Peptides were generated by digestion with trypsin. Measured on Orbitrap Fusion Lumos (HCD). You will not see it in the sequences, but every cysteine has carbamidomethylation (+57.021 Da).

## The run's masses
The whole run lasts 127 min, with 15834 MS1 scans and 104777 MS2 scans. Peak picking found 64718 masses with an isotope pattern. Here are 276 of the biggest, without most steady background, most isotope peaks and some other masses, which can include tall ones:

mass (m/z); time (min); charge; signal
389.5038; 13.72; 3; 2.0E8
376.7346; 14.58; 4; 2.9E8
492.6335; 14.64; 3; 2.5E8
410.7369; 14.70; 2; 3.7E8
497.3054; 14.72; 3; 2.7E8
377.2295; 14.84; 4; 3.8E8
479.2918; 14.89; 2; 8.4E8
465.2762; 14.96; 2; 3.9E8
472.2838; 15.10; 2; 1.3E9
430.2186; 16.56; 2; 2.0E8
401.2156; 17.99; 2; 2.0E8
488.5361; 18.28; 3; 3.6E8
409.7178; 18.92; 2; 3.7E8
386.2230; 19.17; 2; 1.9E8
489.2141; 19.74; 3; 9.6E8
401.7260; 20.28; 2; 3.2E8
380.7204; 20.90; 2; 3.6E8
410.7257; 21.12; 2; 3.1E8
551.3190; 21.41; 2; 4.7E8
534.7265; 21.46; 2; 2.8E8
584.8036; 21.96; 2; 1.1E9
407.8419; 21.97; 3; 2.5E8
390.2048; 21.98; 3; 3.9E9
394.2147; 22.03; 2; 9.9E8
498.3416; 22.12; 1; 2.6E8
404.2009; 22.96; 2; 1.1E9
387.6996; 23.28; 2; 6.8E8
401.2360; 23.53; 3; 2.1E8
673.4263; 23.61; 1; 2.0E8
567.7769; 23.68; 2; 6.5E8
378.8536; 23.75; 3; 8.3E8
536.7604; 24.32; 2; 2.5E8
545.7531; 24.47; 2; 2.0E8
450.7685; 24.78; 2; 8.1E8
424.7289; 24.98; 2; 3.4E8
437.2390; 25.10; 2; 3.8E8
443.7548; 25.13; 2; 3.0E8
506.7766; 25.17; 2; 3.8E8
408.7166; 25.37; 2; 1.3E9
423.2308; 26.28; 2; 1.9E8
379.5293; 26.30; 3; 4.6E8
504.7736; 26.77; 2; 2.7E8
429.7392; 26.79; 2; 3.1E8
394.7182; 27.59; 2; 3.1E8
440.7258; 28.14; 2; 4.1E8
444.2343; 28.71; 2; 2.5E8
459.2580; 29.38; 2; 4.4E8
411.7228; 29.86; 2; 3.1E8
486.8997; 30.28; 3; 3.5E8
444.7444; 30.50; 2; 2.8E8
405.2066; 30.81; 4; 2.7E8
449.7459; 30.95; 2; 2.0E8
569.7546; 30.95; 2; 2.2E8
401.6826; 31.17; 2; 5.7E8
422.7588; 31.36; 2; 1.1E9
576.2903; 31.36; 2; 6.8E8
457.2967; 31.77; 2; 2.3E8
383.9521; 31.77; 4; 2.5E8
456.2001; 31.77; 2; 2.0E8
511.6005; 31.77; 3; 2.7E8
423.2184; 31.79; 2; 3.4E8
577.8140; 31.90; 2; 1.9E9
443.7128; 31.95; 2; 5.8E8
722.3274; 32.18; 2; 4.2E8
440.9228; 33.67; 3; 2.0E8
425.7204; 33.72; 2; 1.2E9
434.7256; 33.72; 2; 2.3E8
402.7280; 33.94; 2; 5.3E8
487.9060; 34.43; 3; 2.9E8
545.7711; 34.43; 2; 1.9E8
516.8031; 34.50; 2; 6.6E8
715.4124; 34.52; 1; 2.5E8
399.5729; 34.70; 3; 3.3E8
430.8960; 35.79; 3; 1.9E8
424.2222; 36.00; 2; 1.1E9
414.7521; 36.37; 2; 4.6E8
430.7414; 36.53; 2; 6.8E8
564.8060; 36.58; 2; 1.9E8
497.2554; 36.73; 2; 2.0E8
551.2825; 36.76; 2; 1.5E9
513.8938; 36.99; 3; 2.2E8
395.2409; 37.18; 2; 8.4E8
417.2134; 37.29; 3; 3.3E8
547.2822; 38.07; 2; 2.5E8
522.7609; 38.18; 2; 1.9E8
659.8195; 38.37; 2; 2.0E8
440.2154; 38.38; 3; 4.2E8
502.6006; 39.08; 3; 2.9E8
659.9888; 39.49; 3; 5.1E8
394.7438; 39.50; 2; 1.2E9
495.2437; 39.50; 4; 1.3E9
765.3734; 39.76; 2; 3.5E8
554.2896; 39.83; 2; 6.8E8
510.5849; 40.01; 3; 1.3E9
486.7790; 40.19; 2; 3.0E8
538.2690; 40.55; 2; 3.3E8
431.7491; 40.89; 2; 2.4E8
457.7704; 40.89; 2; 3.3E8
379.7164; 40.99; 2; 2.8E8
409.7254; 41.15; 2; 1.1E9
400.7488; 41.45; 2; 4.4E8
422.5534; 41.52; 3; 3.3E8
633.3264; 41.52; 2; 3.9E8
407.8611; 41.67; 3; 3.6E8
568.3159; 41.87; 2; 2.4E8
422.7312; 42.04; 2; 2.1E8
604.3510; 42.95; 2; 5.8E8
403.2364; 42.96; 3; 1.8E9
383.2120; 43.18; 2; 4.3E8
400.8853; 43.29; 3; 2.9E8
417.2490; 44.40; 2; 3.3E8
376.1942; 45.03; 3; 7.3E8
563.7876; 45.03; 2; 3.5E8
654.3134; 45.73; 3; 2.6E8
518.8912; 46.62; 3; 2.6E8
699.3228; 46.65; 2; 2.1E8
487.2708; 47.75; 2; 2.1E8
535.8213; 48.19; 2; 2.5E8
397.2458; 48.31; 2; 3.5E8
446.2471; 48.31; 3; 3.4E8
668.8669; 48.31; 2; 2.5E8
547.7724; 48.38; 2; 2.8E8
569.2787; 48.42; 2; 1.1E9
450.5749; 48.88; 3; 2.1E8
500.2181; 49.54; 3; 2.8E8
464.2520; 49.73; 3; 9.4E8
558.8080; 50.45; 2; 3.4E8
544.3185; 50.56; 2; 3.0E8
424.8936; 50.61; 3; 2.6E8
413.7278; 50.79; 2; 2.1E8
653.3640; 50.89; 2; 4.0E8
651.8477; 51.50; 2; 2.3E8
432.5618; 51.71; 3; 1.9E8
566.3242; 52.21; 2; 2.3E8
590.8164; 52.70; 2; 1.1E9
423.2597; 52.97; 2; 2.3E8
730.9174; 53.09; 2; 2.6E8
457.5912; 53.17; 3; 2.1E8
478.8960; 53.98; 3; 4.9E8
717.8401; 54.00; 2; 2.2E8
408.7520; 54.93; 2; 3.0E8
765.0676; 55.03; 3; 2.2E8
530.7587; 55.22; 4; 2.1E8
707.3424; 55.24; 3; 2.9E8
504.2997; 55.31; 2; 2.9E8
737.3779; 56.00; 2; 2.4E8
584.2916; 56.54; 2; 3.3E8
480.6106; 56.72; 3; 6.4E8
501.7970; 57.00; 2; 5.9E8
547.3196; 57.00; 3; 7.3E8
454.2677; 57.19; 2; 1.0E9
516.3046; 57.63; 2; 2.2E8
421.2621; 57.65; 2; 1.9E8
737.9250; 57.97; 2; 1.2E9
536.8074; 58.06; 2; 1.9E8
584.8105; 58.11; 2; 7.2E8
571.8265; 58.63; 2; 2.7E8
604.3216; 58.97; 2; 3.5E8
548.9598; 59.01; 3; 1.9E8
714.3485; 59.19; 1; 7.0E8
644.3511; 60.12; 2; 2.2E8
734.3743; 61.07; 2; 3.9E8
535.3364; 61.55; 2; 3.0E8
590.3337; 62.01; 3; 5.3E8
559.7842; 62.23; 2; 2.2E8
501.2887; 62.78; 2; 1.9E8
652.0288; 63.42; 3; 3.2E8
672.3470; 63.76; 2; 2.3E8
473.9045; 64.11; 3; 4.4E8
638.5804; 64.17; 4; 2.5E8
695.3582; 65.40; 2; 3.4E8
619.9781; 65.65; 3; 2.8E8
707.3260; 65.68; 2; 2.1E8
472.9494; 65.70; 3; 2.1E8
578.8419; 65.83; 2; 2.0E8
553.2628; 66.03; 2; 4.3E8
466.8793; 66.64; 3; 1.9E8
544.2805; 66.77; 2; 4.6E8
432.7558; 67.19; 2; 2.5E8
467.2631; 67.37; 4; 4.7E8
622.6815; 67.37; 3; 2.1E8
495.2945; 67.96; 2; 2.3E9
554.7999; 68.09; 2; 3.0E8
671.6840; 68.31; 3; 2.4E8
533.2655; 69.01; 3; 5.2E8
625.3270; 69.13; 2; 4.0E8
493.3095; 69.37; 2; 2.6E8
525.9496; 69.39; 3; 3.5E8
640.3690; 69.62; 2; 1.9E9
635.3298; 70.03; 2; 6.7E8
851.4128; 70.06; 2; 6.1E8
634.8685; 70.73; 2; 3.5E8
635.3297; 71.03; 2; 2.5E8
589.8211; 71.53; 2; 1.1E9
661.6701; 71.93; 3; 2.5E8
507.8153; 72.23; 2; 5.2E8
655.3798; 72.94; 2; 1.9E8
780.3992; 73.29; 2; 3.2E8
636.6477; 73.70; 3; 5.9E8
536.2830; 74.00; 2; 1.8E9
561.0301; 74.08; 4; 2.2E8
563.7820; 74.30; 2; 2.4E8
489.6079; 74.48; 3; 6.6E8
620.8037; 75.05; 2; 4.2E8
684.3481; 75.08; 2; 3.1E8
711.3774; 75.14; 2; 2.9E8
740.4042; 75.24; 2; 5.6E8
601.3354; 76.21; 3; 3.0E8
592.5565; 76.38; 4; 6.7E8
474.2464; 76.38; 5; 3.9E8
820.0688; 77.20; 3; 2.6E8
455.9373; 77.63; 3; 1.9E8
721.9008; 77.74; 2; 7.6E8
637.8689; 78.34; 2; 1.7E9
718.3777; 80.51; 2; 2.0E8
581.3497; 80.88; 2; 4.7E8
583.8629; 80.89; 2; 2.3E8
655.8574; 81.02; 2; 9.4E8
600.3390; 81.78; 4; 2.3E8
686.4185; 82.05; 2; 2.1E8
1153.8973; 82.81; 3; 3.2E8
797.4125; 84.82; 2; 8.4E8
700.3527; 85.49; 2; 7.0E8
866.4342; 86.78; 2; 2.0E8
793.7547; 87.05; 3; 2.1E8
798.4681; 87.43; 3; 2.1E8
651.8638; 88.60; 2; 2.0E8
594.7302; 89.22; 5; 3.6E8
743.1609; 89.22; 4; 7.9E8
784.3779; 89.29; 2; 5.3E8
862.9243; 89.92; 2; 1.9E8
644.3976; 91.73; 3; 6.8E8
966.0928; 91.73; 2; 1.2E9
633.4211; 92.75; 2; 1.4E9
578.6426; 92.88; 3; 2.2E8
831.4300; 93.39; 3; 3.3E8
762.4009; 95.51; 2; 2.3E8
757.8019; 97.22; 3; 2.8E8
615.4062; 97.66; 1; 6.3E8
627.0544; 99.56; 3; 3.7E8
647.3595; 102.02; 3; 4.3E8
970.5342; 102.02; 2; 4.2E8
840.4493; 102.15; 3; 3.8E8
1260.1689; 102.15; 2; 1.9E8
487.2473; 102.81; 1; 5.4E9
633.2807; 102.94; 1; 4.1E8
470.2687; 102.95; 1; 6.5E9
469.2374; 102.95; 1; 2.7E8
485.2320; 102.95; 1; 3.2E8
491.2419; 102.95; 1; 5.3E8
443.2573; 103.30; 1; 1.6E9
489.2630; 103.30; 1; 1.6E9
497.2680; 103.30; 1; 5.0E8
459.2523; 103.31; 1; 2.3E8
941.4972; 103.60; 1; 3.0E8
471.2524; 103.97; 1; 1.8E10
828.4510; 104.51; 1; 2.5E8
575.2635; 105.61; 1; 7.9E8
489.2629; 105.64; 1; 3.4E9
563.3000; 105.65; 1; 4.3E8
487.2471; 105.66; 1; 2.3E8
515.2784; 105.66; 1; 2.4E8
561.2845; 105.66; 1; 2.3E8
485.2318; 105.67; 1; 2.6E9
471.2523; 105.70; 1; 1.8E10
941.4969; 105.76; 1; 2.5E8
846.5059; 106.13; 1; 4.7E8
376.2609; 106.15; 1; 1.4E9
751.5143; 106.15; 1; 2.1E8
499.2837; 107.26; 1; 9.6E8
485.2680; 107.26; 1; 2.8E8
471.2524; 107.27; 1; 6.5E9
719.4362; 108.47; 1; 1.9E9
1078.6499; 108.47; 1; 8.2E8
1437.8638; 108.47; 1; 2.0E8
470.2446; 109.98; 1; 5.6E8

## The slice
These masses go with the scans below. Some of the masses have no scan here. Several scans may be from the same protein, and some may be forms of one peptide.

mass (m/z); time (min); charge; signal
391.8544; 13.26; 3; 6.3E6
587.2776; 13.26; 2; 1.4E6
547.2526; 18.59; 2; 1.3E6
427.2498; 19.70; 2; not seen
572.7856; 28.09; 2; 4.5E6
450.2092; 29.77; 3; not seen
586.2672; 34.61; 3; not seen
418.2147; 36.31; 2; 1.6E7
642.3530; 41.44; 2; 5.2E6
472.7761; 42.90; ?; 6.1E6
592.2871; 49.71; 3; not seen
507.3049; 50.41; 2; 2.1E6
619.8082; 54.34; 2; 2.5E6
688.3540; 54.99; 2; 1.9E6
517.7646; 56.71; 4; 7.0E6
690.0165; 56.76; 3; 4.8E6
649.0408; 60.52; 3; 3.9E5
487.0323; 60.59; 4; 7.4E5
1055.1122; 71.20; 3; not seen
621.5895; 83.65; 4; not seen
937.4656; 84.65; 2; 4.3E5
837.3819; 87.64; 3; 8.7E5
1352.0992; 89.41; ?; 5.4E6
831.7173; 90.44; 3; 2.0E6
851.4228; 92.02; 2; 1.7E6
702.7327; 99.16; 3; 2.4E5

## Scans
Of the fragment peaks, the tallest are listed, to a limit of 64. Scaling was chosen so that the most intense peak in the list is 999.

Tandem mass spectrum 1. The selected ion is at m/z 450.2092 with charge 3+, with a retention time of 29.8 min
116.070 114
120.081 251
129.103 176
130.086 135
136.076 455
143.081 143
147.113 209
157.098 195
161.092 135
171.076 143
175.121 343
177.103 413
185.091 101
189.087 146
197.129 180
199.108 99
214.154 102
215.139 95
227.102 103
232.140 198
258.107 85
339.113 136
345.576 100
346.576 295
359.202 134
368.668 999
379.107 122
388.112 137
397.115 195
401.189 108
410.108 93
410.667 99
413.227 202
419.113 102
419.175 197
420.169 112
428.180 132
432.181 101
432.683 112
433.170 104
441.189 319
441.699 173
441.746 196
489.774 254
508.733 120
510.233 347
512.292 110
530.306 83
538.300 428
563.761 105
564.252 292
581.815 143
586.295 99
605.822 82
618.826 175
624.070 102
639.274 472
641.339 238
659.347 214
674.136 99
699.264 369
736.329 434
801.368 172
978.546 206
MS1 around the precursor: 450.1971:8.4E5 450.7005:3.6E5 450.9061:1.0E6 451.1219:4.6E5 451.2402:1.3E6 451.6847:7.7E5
What it could be:
1) GFQGSACEVTHR: 99%
Fragment annotation: 175.121 y1; 413.227 y3; 512.292 y4; 641.339 y5; 801.368 y6; 401.189 y6²⁺; 508.733 y9²⁺; 563.761 y10-H2O²⁺; 564.252 y10-NH3²⁺; 177.103 a2; 120.081 F immonium

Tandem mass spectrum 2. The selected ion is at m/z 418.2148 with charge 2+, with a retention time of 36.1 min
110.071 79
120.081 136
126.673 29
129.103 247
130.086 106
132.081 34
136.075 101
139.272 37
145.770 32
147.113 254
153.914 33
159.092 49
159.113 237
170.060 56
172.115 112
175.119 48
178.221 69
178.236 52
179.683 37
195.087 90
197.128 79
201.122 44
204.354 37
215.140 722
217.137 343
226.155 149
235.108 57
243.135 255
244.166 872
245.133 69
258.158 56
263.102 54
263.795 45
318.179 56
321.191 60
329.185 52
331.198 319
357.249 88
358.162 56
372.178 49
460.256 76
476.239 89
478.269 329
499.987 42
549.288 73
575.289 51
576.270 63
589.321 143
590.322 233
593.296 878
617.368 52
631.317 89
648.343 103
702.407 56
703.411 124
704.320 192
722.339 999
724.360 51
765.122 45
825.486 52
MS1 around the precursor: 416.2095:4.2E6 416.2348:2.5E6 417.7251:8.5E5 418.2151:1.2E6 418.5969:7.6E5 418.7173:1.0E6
What it could be:
1) LEDFSPK: 99%
Fragment annotation: 147.113 y1; 244.166 y2; 331.198 y3; 478.269 y4; 593.296 y5; 722.339 y6; 243.135 b2; 358.162 b3; 129.103 y1-H2O; 130.086 y1-NH3; 226.155 y2-H2O; 460.256 y4-H2O; 575.289 y5-H2O; 576.270 y5-NH3; 215.140 a2; 235.108 FS internal; 263.102 DF internal; 120.081 F immonium

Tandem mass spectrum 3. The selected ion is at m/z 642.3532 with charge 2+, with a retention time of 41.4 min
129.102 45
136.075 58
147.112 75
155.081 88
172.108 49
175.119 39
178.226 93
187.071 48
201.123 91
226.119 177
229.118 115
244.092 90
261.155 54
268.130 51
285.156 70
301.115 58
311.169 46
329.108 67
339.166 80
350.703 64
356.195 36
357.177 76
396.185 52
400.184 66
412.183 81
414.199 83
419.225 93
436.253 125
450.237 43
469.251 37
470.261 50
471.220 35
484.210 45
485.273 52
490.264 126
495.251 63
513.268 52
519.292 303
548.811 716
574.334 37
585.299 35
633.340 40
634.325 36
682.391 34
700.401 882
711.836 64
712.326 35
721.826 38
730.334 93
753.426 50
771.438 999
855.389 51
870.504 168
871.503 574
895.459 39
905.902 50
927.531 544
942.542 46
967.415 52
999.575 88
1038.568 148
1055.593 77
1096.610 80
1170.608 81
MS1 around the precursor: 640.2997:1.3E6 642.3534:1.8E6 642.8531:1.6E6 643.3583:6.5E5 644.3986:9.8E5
What it could be:
1) LDQGVAPLAGTNK: 99%
Fragment annotation: 147.112 y1; 261.155 y2; 419.225 y4; 490.264 y5; 700.401 y7; 350.703 y7²⁺; 771.438 y8; 870.504 y9; 927.531 y10; 1055.593 y11; 1170.608 y12; 229.118 b2; 357.177 b3; 414.199 b4; 513.268 b5; 129.102 y1-H2O; 682.391 y7-H2O; 753.426 y8-H2O; 1038.568 y11-NH3; 519.292 y11-H2O²⁺; 339.166 b3-H2O; 396.185 b4-H2O; 495.251 b5-H2O; 201.123 a2; 485.273 a5; 633.340 precursor-H2O²⁺; 244.092 DQ internal; 285.156 QGV internal; 301.115 DQG internal; 356.195 QGVA internal; 400.184 DQGV internal

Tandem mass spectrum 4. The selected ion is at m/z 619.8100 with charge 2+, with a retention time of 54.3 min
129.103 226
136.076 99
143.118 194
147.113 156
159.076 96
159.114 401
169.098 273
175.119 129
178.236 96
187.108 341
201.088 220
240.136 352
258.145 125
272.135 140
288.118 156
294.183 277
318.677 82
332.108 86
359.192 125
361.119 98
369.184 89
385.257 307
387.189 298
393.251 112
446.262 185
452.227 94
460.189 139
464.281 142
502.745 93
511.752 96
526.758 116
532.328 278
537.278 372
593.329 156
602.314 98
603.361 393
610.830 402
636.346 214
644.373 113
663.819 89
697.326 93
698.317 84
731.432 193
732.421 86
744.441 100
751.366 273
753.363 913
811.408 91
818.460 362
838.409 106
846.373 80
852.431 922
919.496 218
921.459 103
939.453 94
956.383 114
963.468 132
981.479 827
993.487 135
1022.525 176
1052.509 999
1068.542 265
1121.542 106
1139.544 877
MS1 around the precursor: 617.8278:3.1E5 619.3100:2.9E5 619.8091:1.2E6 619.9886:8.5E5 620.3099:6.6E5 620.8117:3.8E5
What it could be:
1) VSAEVCEAVFK: 99%
Fragment annotation: 147.113 y1; 294.183 y2; 393.251 y3; 464.281 y4; 593.329 y5; 753.363 y6; 852.431 y7; 981.479 y8; 1052.509 y9; 526.758 y9²⁺; 1139.544 y10; 187.108 b2; 258.145 b3; 387.189 b4; 846.373 b8; 129.103 y1-H2O; 963.468 y8-H2O; 1121.542 y10-H2O; 169.098 b2-H2O; 240.136 b3-H2O; 369.184 b4-H2O; 159.114 a2; 359.192 a4; 159.076 SA internal; 201.088 AE internal; 288.118 SAE internal; 361.119 CEA internal; 460.189 AEVC internal

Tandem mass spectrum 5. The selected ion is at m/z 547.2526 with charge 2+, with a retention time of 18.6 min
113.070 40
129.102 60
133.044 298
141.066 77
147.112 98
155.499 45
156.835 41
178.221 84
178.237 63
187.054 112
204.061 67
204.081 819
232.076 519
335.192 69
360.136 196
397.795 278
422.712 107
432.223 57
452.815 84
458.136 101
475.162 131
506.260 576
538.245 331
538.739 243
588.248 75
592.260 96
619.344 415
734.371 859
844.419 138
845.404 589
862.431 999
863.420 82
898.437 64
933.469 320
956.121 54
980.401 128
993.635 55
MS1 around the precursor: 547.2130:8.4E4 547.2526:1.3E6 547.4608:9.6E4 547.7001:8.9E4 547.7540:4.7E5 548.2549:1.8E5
What it could be:
1) CAQDLGNSTK: 99%
Fragment annotation: 147.112 y1; 335.192 y3; 506.260 y5; 619.344 y6; 734.371 y7; 862.431 y8; 933.469 y9; 232.076 b2; 360.136 b3; 475.162 b4; 588.248 b5; 129.102 y1-H2O; 844.419 y8-H2O; 845.404 y8-NH3; 422.712 y8-H2O²⁺; 458.136 b4-NH3; 133.044 a1; 204.081 a2; 538.245 precursor-H2O²⁺; 538.739 precursor-NH3²⁺

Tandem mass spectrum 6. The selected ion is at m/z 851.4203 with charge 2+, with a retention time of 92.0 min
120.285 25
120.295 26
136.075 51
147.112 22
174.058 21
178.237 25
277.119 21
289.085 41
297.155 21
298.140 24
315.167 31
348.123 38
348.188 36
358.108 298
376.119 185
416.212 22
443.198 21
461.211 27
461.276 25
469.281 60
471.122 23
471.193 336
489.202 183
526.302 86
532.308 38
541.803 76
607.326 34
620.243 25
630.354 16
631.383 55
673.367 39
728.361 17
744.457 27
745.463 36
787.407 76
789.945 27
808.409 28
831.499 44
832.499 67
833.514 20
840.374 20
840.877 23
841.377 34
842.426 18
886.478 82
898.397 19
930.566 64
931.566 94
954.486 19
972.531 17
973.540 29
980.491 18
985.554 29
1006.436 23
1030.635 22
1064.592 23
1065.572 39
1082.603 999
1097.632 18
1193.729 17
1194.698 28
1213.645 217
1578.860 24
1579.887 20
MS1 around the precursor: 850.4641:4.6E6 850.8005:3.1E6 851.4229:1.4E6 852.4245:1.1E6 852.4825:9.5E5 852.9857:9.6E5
What it could be:
1) (+42.01)-MDSLMPVVNFGPGPAK: 99%
Fragment annotation: 147.112 y1; 469.281 y5; 526.302 y6; 673.367 y7; 787.407 y8; 886.478 y9; 985.554 y10; 1082.603 y11; 541.803 y11²⁺; 1213.645 y12; 607.326 y12²⁺; 174.058 b1; 289.085 b2; 376.119 b3; 489.202 b4; 620.243 b5; 1065.572 y11-NH3; 358.108 b3-H2O; 471.193 b4-H2O; 348.123 a3; 461.211 a4; 842.426 precursor-H2O²⁺

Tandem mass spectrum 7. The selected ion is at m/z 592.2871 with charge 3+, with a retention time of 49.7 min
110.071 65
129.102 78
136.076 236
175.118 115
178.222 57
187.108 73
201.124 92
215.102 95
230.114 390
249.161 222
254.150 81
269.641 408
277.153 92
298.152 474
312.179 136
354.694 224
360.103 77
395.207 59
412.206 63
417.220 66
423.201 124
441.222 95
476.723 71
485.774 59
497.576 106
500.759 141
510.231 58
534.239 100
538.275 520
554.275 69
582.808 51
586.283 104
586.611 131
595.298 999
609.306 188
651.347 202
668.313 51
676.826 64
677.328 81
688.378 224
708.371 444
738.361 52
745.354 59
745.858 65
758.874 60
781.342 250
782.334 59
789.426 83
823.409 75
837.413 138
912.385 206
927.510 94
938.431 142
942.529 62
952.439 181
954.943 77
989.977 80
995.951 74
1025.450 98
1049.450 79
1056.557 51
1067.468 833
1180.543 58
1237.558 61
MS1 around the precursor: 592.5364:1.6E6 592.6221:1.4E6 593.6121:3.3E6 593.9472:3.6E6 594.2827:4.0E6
What it could be:
1) DGLHSVVEDDLGPEHR: 99%
Fragment annotation: 175.118 y1; 312.179 y2; 441.222 y3; 538.275 y4; 269.641 y4²⁺; 595.298 y5; 298.152 y5²⁺; 823.409 y7; 412.206 y7²⁺; 938.431 y8; 676.826 y12²⁺; 745.354 y13²⁺; 423.201 b4; 510.231 b5; 609.306 b6; 708.371 b7; 837.413 b8; 952.439 b9; 476.723 b9²⁺; 1067.468 b10; 534.239 b10²⁺; 1180.543 b11; 1237.558 b12; 668.313 y12-NH3²⁺; 1049.450 b10-H2O; 395.207 a4; 586.283 precursor-H2O³⁺; 586.611 precursor-NH3³⁺; 187.108 SV internal; 360.103 EDD internal; 110.071 H immonium; 677.328 y12²⁺ 13C; 745.858 y13²⁺ 13C

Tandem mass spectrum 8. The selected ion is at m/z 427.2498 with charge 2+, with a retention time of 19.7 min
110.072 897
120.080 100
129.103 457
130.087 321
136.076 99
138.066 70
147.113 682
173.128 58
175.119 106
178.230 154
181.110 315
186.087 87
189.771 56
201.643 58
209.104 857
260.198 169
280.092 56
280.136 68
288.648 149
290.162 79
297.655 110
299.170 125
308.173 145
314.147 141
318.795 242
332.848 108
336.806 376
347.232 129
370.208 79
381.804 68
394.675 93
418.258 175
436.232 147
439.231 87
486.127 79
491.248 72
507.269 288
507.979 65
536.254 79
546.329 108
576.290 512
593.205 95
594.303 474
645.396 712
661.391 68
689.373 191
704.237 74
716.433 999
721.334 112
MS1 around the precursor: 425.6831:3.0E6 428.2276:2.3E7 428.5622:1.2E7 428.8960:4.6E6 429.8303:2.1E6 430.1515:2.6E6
What it could be:
1) HAVQASIK: 99%
Fragment annotation: 147.113 y1; 260.198 y2; 347.232 y3; 546.329 y5; 645.396 y6; 716.433 y7; 209.104 b2; 308.173 b3; 436.232 b4; 507.269 b5; 594.303 b6; 297.655 b6²⁺; 129.103 y1-H2O; 130.087 y1-NH3; 290.162 b3-H2O; 576.290 b6-H2O; 288.648 b6-H2O²⁺; 689.373 b7-H2O; 181.110 a2; 370.208 AVQA internal; 110.072 H immonium

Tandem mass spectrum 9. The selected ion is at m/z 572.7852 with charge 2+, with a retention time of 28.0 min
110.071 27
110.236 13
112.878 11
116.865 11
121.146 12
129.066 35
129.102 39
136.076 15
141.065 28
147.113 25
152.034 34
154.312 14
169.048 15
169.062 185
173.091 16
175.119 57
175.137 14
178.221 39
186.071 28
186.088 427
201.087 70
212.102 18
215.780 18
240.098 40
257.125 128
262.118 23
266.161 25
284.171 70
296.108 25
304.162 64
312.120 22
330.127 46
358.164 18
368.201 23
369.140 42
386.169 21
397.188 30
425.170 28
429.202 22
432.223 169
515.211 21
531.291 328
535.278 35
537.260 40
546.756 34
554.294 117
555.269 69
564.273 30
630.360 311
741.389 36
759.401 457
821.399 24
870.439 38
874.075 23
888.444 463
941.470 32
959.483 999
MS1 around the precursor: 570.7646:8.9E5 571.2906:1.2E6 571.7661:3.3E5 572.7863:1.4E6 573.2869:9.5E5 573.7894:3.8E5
What it could be:
1) GQAEEVVQER: 99%
Fragment annotation: 175.119 y1; 304.162 y2; 432.223 y3; 531.291 y4; 630.360 y5; 759.401 y6; 888.444 y7; 959.483 y8; 186.088 b2; 257.125 b3; 386.169 b4; 515.211 b5; 741.389 y6-H2O; 870.439 y7-H2O; 941.470 y8-H2O; 169.062 b2-NH3; 240.098 b3-NH3; 369.140 b4-NH3; 564.273 precursor-NH3²⁺; 173.091 AE-CO internal; 201.087 AE internal; 358.164 EEV internal; 429.202 AEEV internal

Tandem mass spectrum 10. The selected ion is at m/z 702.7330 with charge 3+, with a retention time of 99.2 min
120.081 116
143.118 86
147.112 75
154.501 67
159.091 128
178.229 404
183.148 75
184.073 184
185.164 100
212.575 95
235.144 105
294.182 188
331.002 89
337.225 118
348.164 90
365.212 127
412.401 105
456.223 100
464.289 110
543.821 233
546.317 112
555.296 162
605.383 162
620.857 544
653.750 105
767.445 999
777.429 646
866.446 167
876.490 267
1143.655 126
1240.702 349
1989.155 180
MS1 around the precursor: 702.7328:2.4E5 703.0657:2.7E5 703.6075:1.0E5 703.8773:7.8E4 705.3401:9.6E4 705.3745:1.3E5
What it could be:
1) VSWSLPPVPGPLVGDGFLLR: 90%
Fragment annotation: 605.383 y5; 777.429 y7; 876.490 y8; 543.821 y10²⁺; 1143.655 y11; 1240.702 y12; 620.857 y12²⁺; 767.445 y15²⁺; 555.296 b5-H2O; 294.182 PPV internal; 464.289 PGPLV internal; 120.081 F immonium; 159.091 W immonium

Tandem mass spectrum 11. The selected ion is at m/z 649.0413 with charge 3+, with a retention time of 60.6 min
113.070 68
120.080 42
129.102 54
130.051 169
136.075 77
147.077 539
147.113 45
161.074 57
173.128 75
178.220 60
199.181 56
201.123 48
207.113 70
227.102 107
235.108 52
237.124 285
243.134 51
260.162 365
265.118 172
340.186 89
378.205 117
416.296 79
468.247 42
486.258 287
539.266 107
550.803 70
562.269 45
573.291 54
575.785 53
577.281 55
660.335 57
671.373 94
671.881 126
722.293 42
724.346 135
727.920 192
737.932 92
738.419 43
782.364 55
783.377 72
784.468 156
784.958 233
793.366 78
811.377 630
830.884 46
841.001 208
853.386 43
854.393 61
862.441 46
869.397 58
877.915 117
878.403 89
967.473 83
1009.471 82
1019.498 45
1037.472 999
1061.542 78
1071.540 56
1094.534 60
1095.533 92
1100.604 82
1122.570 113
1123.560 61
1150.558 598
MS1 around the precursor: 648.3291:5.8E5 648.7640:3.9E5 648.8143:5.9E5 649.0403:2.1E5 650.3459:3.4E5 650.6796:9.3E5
What it could be:
1) TYLLLIQPHHTPDLRK: 90%
Fragment annotation: 147.113 y1; 416.296 y3; 1100.604 y9; 550.803 y9²⁺; 671.373 y11²⁺; 727.920 y12²⁺; 784.468 y13²⁺; 841.001 y14²⁺; 265.118 b2; 378.205 b3; 129.102 y1-H2O; 237.124 a2; 136.075 Y immonium

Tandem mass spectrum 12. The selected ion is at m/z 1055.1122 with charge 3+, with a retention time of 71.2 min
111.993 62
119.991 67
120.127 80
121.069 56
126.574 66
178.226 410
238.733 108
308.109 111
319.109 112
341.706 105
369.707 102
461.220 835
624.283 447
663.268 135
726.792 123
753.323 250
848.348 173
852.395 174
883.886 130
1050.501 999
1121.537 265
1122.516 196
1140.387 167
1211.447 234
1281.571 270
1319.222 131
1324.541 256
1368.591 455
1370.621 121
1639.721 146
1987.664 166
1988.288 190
What it could be:
1) FCWCHEGYALQADGVSCAPTVEYPCGK via the M+1 peak: 95%
Fragment annotation: 461.220 y4; 624.283 y5; 753.323 y6; 852.395 y7; 1050.501 y9; 1121.537 y10; 1281.571 y11; 1368.591 y12; 1639.721 y15; 308.109 b2; 1211.447 b9; 1324.541 b10; 726.792 b11²⁺; 848.348 b14²⁺; 319.109 SCA internal

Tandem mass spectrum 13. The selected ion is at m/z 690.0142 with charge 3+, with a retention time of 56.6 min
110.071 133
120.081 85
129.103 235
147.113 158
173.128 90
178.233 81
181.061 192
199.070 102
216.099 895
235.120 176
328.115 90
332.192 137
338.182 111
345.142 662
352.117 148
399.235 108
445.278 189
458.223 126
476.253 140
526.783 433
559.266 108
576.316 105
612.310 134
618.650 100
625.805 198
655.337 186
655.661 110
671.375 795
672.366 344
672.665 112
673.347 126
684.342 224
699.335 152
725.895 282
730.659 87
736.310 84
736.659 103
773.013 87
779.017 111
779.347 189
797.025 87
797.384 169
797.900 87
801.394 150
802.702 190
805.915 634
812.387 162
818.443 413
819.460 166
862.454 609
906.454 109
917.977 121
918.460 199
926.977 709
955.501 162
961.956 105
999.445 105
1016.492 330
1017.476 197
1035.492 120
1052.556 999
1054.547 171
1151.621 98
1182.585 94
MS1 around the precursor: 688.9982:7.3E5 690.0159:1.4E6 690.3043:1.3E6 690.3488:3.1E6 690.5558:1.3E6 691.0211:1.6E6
What it could be:
1) SQELCGNKVPHFPEIGQK: 99%
Fragment annotation: 147.113 y1; 332.192 y3; 445.278 y4; 671.375 y6; 818.443 y7; 955.501 y8; 1052.556 y9; 526.783 y9²⁺; 1151.621 y10; 576.316 y10²⁺; 725.895 y13²⁺; 805.915 y14²⁺; 862.454 y15²⁺; 926.977 y16²⁺; 216.099 b2; 345.142 b3; 458.223 b4; 1016.492 b9; 625.805 b11²⁺; 699.335 b12²⁺; 812.387 b14²⁺; 129.103 y1-H2O; 917.977 y16-H2O²⁺; 918.460 y16-NH3²⁺; 199.070 b2-NH3; 328.115 b3-NH3; 684.342 precursor-NH3³⁺; 235.120 PH internal; 399.235 GNKV internal; 110.071 H immonium; 120.081 F immonium

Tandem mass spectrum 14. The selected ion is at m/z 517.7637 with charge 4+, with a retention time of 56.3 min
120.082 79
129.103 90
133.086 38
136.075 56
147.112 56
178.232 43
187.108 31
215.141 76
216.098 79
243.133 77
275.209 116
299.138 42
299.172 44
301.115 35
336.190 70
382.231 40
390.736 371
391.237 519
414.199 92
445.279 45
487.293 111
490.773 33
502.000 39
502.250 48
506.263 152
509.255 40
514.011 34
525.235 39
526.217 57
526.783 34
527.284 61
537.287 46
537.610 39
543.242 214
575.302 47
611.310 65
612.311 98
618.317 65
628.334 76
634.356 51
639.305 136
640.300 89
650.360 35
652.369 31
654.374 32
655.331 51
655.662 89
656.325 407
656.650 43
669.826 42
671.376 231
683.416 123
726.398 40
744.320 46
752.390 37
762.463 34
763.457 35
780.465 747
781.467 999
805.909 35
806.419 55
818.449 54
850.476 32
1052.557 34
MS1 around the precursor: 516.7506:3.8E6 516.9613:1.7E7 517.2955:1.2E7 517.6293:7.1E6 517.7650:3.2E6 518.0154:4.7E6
Same neutral mass as scan 13, at another charge and at about the same time. The peaks in common include that scan's b2, y1, y4, y6, y7, y9, y9²⁺ and y14²⁺.
What it could be:
1) SQELCGNKVPHFPEIGQK: 90%
Fragment annotation: 147.112 y1; 445.279 y4; 671.376 y6; 336.190 y6²⁺; 818.449 y7; 1052.557 y9; 526.783 y9²⁺; 805.909 y14²⁺; 537.610 y14³⁺; 575.302 y15³⁺; 618.317 y16³⁺; 216.098 b2; 129.103 y1-H2O; 120.082 F immonium

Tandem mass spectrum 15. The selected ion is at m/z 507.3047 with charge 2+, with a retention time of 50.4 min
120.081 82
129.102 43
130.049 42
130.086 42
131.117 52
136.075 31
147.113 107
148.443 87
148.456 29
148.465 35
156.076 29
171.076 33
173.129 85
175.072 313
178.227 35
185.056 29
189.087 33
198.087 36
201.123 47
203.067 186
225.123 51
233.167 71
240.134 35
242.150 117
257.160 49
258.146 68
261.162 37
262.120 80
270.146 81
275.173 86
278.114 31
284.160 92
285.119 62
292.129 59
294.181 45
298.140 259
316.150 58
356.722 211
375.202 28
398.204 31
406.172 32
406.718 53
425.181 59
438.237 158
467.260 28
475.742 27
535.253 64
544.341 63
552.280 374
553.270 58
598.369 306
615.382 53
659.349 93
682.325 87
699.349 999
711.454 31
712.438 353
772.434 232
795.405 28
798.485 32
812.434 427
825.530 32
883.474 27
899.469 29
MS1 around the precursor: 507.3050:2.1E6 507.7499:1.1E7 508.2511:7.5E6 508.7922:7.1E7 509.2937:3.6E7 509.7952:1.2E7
What it could be:
1) STLPAGIQVK: 70%
2) STLPAGIVQK: 25%
The peaks leave doubt about the order of one residue pair.
Fragment annotation for the leading candidate: 147.113 y1; 544.341 y5; 615.382 y6; 712.438 y7; 356.722 y7²⁺; 825.530 y8; 189.087 b2; 129.102 y1-H2O; 130.086 y1-NH3; 171.076 b2-H2O; 284.160 b3-H2O

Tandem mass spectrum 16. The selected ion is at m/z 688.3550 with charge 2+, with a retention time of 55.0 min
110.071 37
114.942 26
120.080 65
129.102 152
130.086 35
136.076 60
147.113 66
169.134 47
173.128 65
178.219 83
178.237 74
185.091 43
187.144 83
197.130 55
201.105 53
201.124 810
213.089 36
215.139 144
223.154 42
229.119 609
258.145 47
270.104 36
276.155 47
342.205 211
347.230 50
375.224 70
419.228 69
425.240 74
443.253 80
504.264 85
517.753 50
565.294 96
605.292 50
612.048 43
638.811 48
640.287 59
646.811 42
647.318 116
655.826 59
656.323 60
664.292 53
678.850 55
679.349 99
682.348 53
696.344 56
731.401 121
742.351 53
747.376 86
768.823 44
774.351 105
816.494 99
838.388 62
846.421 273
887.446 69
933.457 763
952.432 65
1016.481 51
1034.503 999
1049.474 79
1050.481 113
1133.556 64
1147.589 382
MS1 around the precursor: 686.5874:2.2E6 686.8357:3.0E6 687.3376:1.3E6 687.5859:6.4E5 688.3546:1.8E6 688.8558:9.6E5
What it could be:
1) DILTSN(+0.98)NIEVEK: 95%
Fragment annotation: 147.113 y1; 276.155 y2; 375.224 y3; 504.264 y4; 731.401 y6; 846.421 y7; 933.457 y8; 1034.503 y9; 517.753 y9²⁺; 1147.589 y10; 229.119 b2; 342.205 b3; 443.253 b4; 129.102 y1-H2O; 130.086 y1-NH3; 258.145 y2-H2O; 1016.481 y9-H2O; 565.294 y10-H2O²⁺; 425.240 b4-H2O; 201.124 a2; 679.349 precursor-H2O²⁺; 187.144 LT-CO internal; 197.130 LT-H2O internal; 215.139 LT internal

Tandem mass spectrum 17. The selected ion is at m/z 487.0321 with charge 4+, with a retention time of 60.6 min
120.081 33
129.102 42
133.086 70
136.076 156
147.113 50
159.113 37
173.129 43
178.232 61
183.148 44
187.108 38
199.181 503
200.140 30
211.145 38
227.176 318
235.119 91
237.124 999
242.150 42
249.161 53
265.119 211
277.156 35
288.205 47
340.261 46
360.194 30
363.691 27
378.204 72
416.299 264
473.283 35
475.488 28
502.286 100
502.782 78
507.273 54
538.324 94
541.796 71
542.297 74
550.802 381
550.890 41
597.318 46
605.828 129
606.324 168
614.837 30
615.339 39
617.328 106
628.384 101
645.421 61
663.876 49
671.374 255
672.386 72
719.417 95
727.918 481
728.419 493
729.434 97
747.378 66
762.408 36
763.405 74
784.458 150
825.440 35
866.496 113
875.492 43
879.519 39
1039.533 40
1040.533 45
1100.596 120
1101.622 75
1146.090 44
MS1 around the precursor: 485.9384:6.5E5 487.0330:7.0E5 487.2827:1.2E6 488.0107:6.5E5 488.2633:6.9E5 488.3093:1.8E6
Same neutral mass as scan 11, at another charge and at about the same time. Shared peaks include that scan's b3, y1, y3, y9, y9²⁺, y11²⁺, y12²⁺ and y13²⁺.
What it could be:
1) TYLLLIQPHHTPDLRK: 99%
Fragment annotation: 147.113 y1; 416.299 y3; 628.384 y5; 729.434 y6; 866.496 y7; 1100.596 y9; 550.802 y9²⁺; 614.837 y10²⁺; 671.374 y11²⁺; 727.918 y12²⁺; 784.458 y13²⁺; 265.119 b2; 378.204 b3; 129.102 y1-H2O; 200.140 y3-NH3²⁺; 541.796 y9-H2O²⁺; 542.297 y9-NH3²⁺; 605.828 y10-H2O²⁺; 606.324 y10-NH3²⁺; 360.194 b3-H2O; 473.283 b4-H2O; 237.124 a2; 199.181 LL-CO internal; 227.176 LL internal; 235.119 PH internal; 242.150 IQ internal; 249.161 YL-CO internal; 277.156 YL internal; 340.261 LLL internal; 136.076 Y immonium; 615.339 y10²⁺ 13C; 728.419 y12²⁺ 13C

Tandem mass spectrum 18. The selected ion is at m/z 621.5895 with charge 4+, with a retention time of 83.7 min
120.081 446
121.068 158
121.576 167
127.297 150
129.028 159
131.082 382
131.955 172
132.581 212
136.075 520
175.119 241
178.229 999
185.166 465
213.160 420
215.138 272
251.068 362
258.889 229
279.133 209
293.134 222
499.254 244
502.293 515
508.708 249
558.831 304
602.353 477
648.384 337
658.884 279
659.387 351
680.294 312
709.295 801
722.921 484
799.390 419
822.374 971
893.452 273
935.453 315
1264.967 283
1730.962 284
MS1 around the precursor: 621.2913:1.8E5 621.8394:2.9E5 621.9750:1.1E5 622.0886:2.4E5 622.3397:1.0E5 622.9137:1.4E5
What it could be:
1) ELQQPQDSLQLSLGNALFTKPR: 90%
Fragment annotation: 175.119 y1; 648.384 y5; 502.293 y9²⁺; 558.831 y10²⁺; 602.353 y11²⁺; 658.884 y12²⁺; 722.921 y13²⁺; 499.254 b4; 822.374 b7-NH3; 215.138 a2; 120.081 F immonium; 659.387 y12²⁺ 13C

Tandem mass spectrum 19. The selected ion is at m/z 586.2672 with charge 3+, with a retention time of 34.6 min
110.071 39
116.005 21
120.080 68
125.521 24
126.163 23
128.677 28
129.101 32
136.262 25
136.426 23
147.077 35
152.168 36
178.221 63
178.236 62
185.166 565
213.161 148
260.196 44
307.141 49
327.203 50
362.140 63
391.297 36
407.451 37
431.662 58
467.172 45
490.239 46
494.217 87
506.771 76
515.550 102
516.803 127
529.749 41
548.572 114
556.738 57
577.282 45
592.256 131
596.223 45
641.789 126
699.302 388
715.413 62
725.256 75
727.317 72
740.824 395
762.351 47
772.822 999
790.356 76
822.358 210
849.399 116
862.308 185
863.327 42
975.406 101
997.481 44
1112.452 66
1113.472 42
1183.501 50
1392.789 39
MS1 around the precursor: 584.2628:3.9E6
What it could be:
1) LVM(+15.99)DVAHIHEECCK: 99%
Fragment annotation: 307.141 y2; 467.172 y3; 596.223 y4; 725.256 y5; 862.308 y6; 431.662 y6²⁺; 975.406 y7; 1112.452 y8; 556.738 y8²⁺; 1183.501 y9; 592.256 y9²⁺; 641.789 y10²⁺; 699.302 y11²⁺; 772.822 y12²⁺; 515.550 y12³⁺; 822.358 y13²⁺; 548.572 y13³⁺; 213.161 b2; 129.101 y1-H2O; 740.824 y12-CH4SO²⁺; 790.356 y13-CH4SO²⁺; 185.166 a2; 362.140 VM(+15.99)D internal; 110.071 H immonium

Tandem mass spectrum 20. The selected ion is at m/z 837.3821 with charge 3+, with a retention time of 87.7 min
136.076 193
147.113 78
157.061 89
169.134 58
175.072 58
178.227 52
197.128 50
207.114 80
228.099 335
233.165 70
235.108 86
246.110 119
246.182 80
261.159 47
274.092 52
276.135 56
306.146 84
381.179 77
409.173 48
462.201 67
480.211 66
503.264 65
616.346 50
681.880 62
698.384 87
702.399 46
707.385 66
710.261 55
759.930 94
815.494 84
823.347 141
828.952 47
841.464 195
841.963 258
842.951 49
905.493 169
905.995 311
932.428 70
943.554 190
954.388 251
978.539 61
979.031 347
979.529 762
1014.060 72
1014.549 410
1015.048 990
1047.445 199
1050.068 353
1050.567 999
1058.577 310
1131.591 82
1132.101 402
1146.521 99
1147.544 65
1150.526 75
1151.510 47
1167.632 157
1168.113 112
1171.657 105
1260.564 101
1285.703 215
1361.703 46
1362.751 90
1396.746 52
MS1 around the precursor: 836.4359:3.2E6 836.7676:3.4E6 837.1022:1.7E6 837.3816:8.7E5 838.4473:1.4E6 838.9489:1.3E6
What it could be:
1) HM(+15.99)DFYIMPVVNVDGYDYTWK via the M+1 peak: 90%
Fragment annotation: 147.113 y1; 932.428 y7; 1047.445 y8; 1146.521 y9; 1260.564 y10; 710.261 b5; 823.347 b6; 954.388 b7; 1150.526 b9; 136.076 Y immonium

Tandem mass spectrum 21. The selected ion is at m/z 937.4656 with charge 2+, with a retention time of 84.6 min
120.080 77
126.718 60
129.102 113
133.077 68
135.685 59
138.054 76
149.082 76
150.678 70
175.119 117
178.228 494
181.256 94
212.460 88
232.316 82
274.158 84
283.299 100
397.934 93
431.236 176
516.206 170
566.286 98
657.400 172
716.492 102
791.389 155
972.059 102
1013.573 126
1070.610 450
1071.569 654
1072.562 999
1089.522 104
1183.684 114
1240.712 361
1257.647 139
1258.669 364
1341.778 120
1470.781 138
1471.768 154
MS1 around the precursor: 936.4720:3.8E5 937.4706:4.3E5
What it could be:
1) CDQETGLGGWLLIQQR: 99%
Fragment annotation: 175.119 y1; 431.236 y3; 657.400 y5; 1013.573 y8; 1070.610 y9; 1183.684 y10; 1240.712 y11; 1341.778 y12; 1470.781 y13

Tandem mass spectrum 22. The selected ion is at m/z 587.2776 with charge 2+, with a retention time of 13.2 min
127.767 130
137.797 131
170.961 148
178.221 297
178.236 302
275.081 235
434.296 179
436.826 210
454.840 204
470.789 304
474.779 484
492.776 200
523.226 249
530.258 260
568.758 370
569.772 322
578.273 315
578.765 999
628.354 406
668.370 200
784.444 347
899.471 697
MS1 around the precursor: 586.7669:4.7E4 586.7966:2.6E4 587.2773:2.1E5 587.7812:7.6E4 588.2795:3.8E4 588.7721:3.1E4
What it could be:
1) NCDGVSTHRK: 90%
Fragment annotation: 628.354 y5; 784.444 y7; 899.471 y8; 530.258 y9²⁺; 275.081 b2; 578.273 precursor-H2O²⁺; 578.765 precursor-NH3²⁺

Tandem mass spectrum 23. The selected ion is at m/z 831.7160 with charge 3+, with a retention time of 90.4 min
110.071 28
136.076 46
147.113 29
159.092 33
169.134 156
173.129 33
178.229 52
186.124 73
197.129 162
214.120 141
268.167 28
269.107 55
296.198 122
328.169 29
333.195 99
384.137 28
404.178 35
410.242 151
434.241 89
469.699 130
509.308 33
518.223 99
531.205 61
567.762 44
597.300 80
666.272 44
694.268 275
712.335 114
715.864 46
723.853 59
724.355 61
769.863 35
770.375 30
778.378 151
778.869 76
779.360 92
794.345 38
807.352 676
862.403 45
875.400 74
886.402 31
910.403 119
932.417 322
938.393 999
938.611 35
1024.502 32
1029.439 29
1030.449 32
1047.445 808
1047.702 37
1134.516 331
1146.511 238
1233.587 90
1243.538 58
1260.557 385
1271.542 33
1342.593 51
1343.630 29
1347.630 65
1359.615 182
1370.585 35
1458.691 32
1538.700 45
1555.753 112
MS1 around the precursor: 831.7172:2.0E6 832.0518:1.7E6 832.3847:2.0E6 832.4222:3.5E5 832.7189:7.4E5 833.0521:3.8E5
What it could be:
1) HMDFYIMPVVNVDGYDYTWK: 99%
Fragment annotation: 147.113 y1; 333.195 y2; 434.241 y3; 597.300 y4; 712.335 y5; 875.400 y6; 932.417 y7; 1047.445 y8; 1146.511 y9; 1260.557 y10; 1359.615 y11; 1458.691 y12; 1555.753 y13; 778.378 y13²⁺; 269.107 b2; 384.137 b3; 531.205 b4; 694.268 b5; 807.352 b6; 404.178 b6²⁺; 938.393 b7; 469.699 b7²⁺; 518.223 b8²⁺; 1134.516 b9; 567.762 b9²⁺; 1233.587 b10; 1347.630 b11; 723.853 b12²⁺; 1030.449 b17²⁺; 1029.439 y8-H2O; 1243.538 y10-NH3; 1342.593 y11-NH3; 1538.700 y13-NH3; 769.863 y13-NH3²⁺; 666.272 a5; 779.360 a6; 910.403 a7; 169.134 PV-CO internal; 186.124 VN-CO internal; 197.129 PV internal; 214.120 VN internal; 296.198 PVV internal; 328.169 MPV internal; 410.242 PVVN internal; 509.308 PVVNV internal; 110.071 H immonium; 136.076 Y immonium; 159.092 W immonium; 724.355 b12²⁺ 13C

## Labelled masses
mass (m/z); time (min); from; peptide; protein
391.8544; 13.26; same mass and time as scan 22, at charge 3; NCDGVSTHRK; -
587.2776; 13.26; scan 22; NCDGVSTHRK; -
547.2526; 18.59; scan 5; CAQDLGNSTK; -
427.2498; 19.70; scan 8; HAVQASIK; -
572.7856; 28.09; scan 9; GQAEEVVQER; Tcp1
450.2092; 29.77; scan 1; GFQGSACEVTHR; -
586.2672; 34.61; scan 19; LVM(+15.99)DVAHIHEECCK; -
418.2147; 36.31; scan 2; LEDFSPK; -
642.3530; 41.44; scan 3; LDQGVAPLAGTNK; -
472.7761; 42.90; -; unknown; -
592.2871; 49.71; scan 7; DGLHSVVEDDLGPEHR; -
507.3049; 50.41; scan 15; STLPAGIQVK (uncertain); -
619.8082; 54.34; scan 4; VSAEVCEAVFK; -
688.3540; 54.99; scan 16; DILTSN(+0.98)NIEVEK; -
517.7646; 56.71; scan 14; SQELCGNKVPHFPEIGQK; -
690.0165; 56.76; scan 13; SQELCGNKVPHFPEIGQK; -
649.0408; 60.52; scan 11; TYLLLIQPHHTPDLRK; -
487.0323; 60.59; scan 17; TYLLLIQPHHTPDLRK; -
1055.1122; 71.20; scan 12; FCWCHEGYALQADGVSCAPTVEYPCGK via the M+1 peak; -
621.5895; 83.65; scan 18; ELQQPQDSLQLSLGNALFTKPR; -
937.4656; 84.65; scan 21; CDQETGLGGWLLIQQR; -
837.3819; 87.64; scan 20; HM(+15.99)DFYIMPVVNVDGYDYTWK via the M+1 peak; -
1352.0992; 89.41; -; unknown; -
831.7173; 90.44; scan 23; HMDFYIMPVVNVDGYDYTWK; -
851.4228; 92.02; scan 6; (+42.01)-MDSLMPVVNFGPGPAK; -
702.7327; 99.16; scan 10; VSWSLPPVPGPLVGDGFLLR; -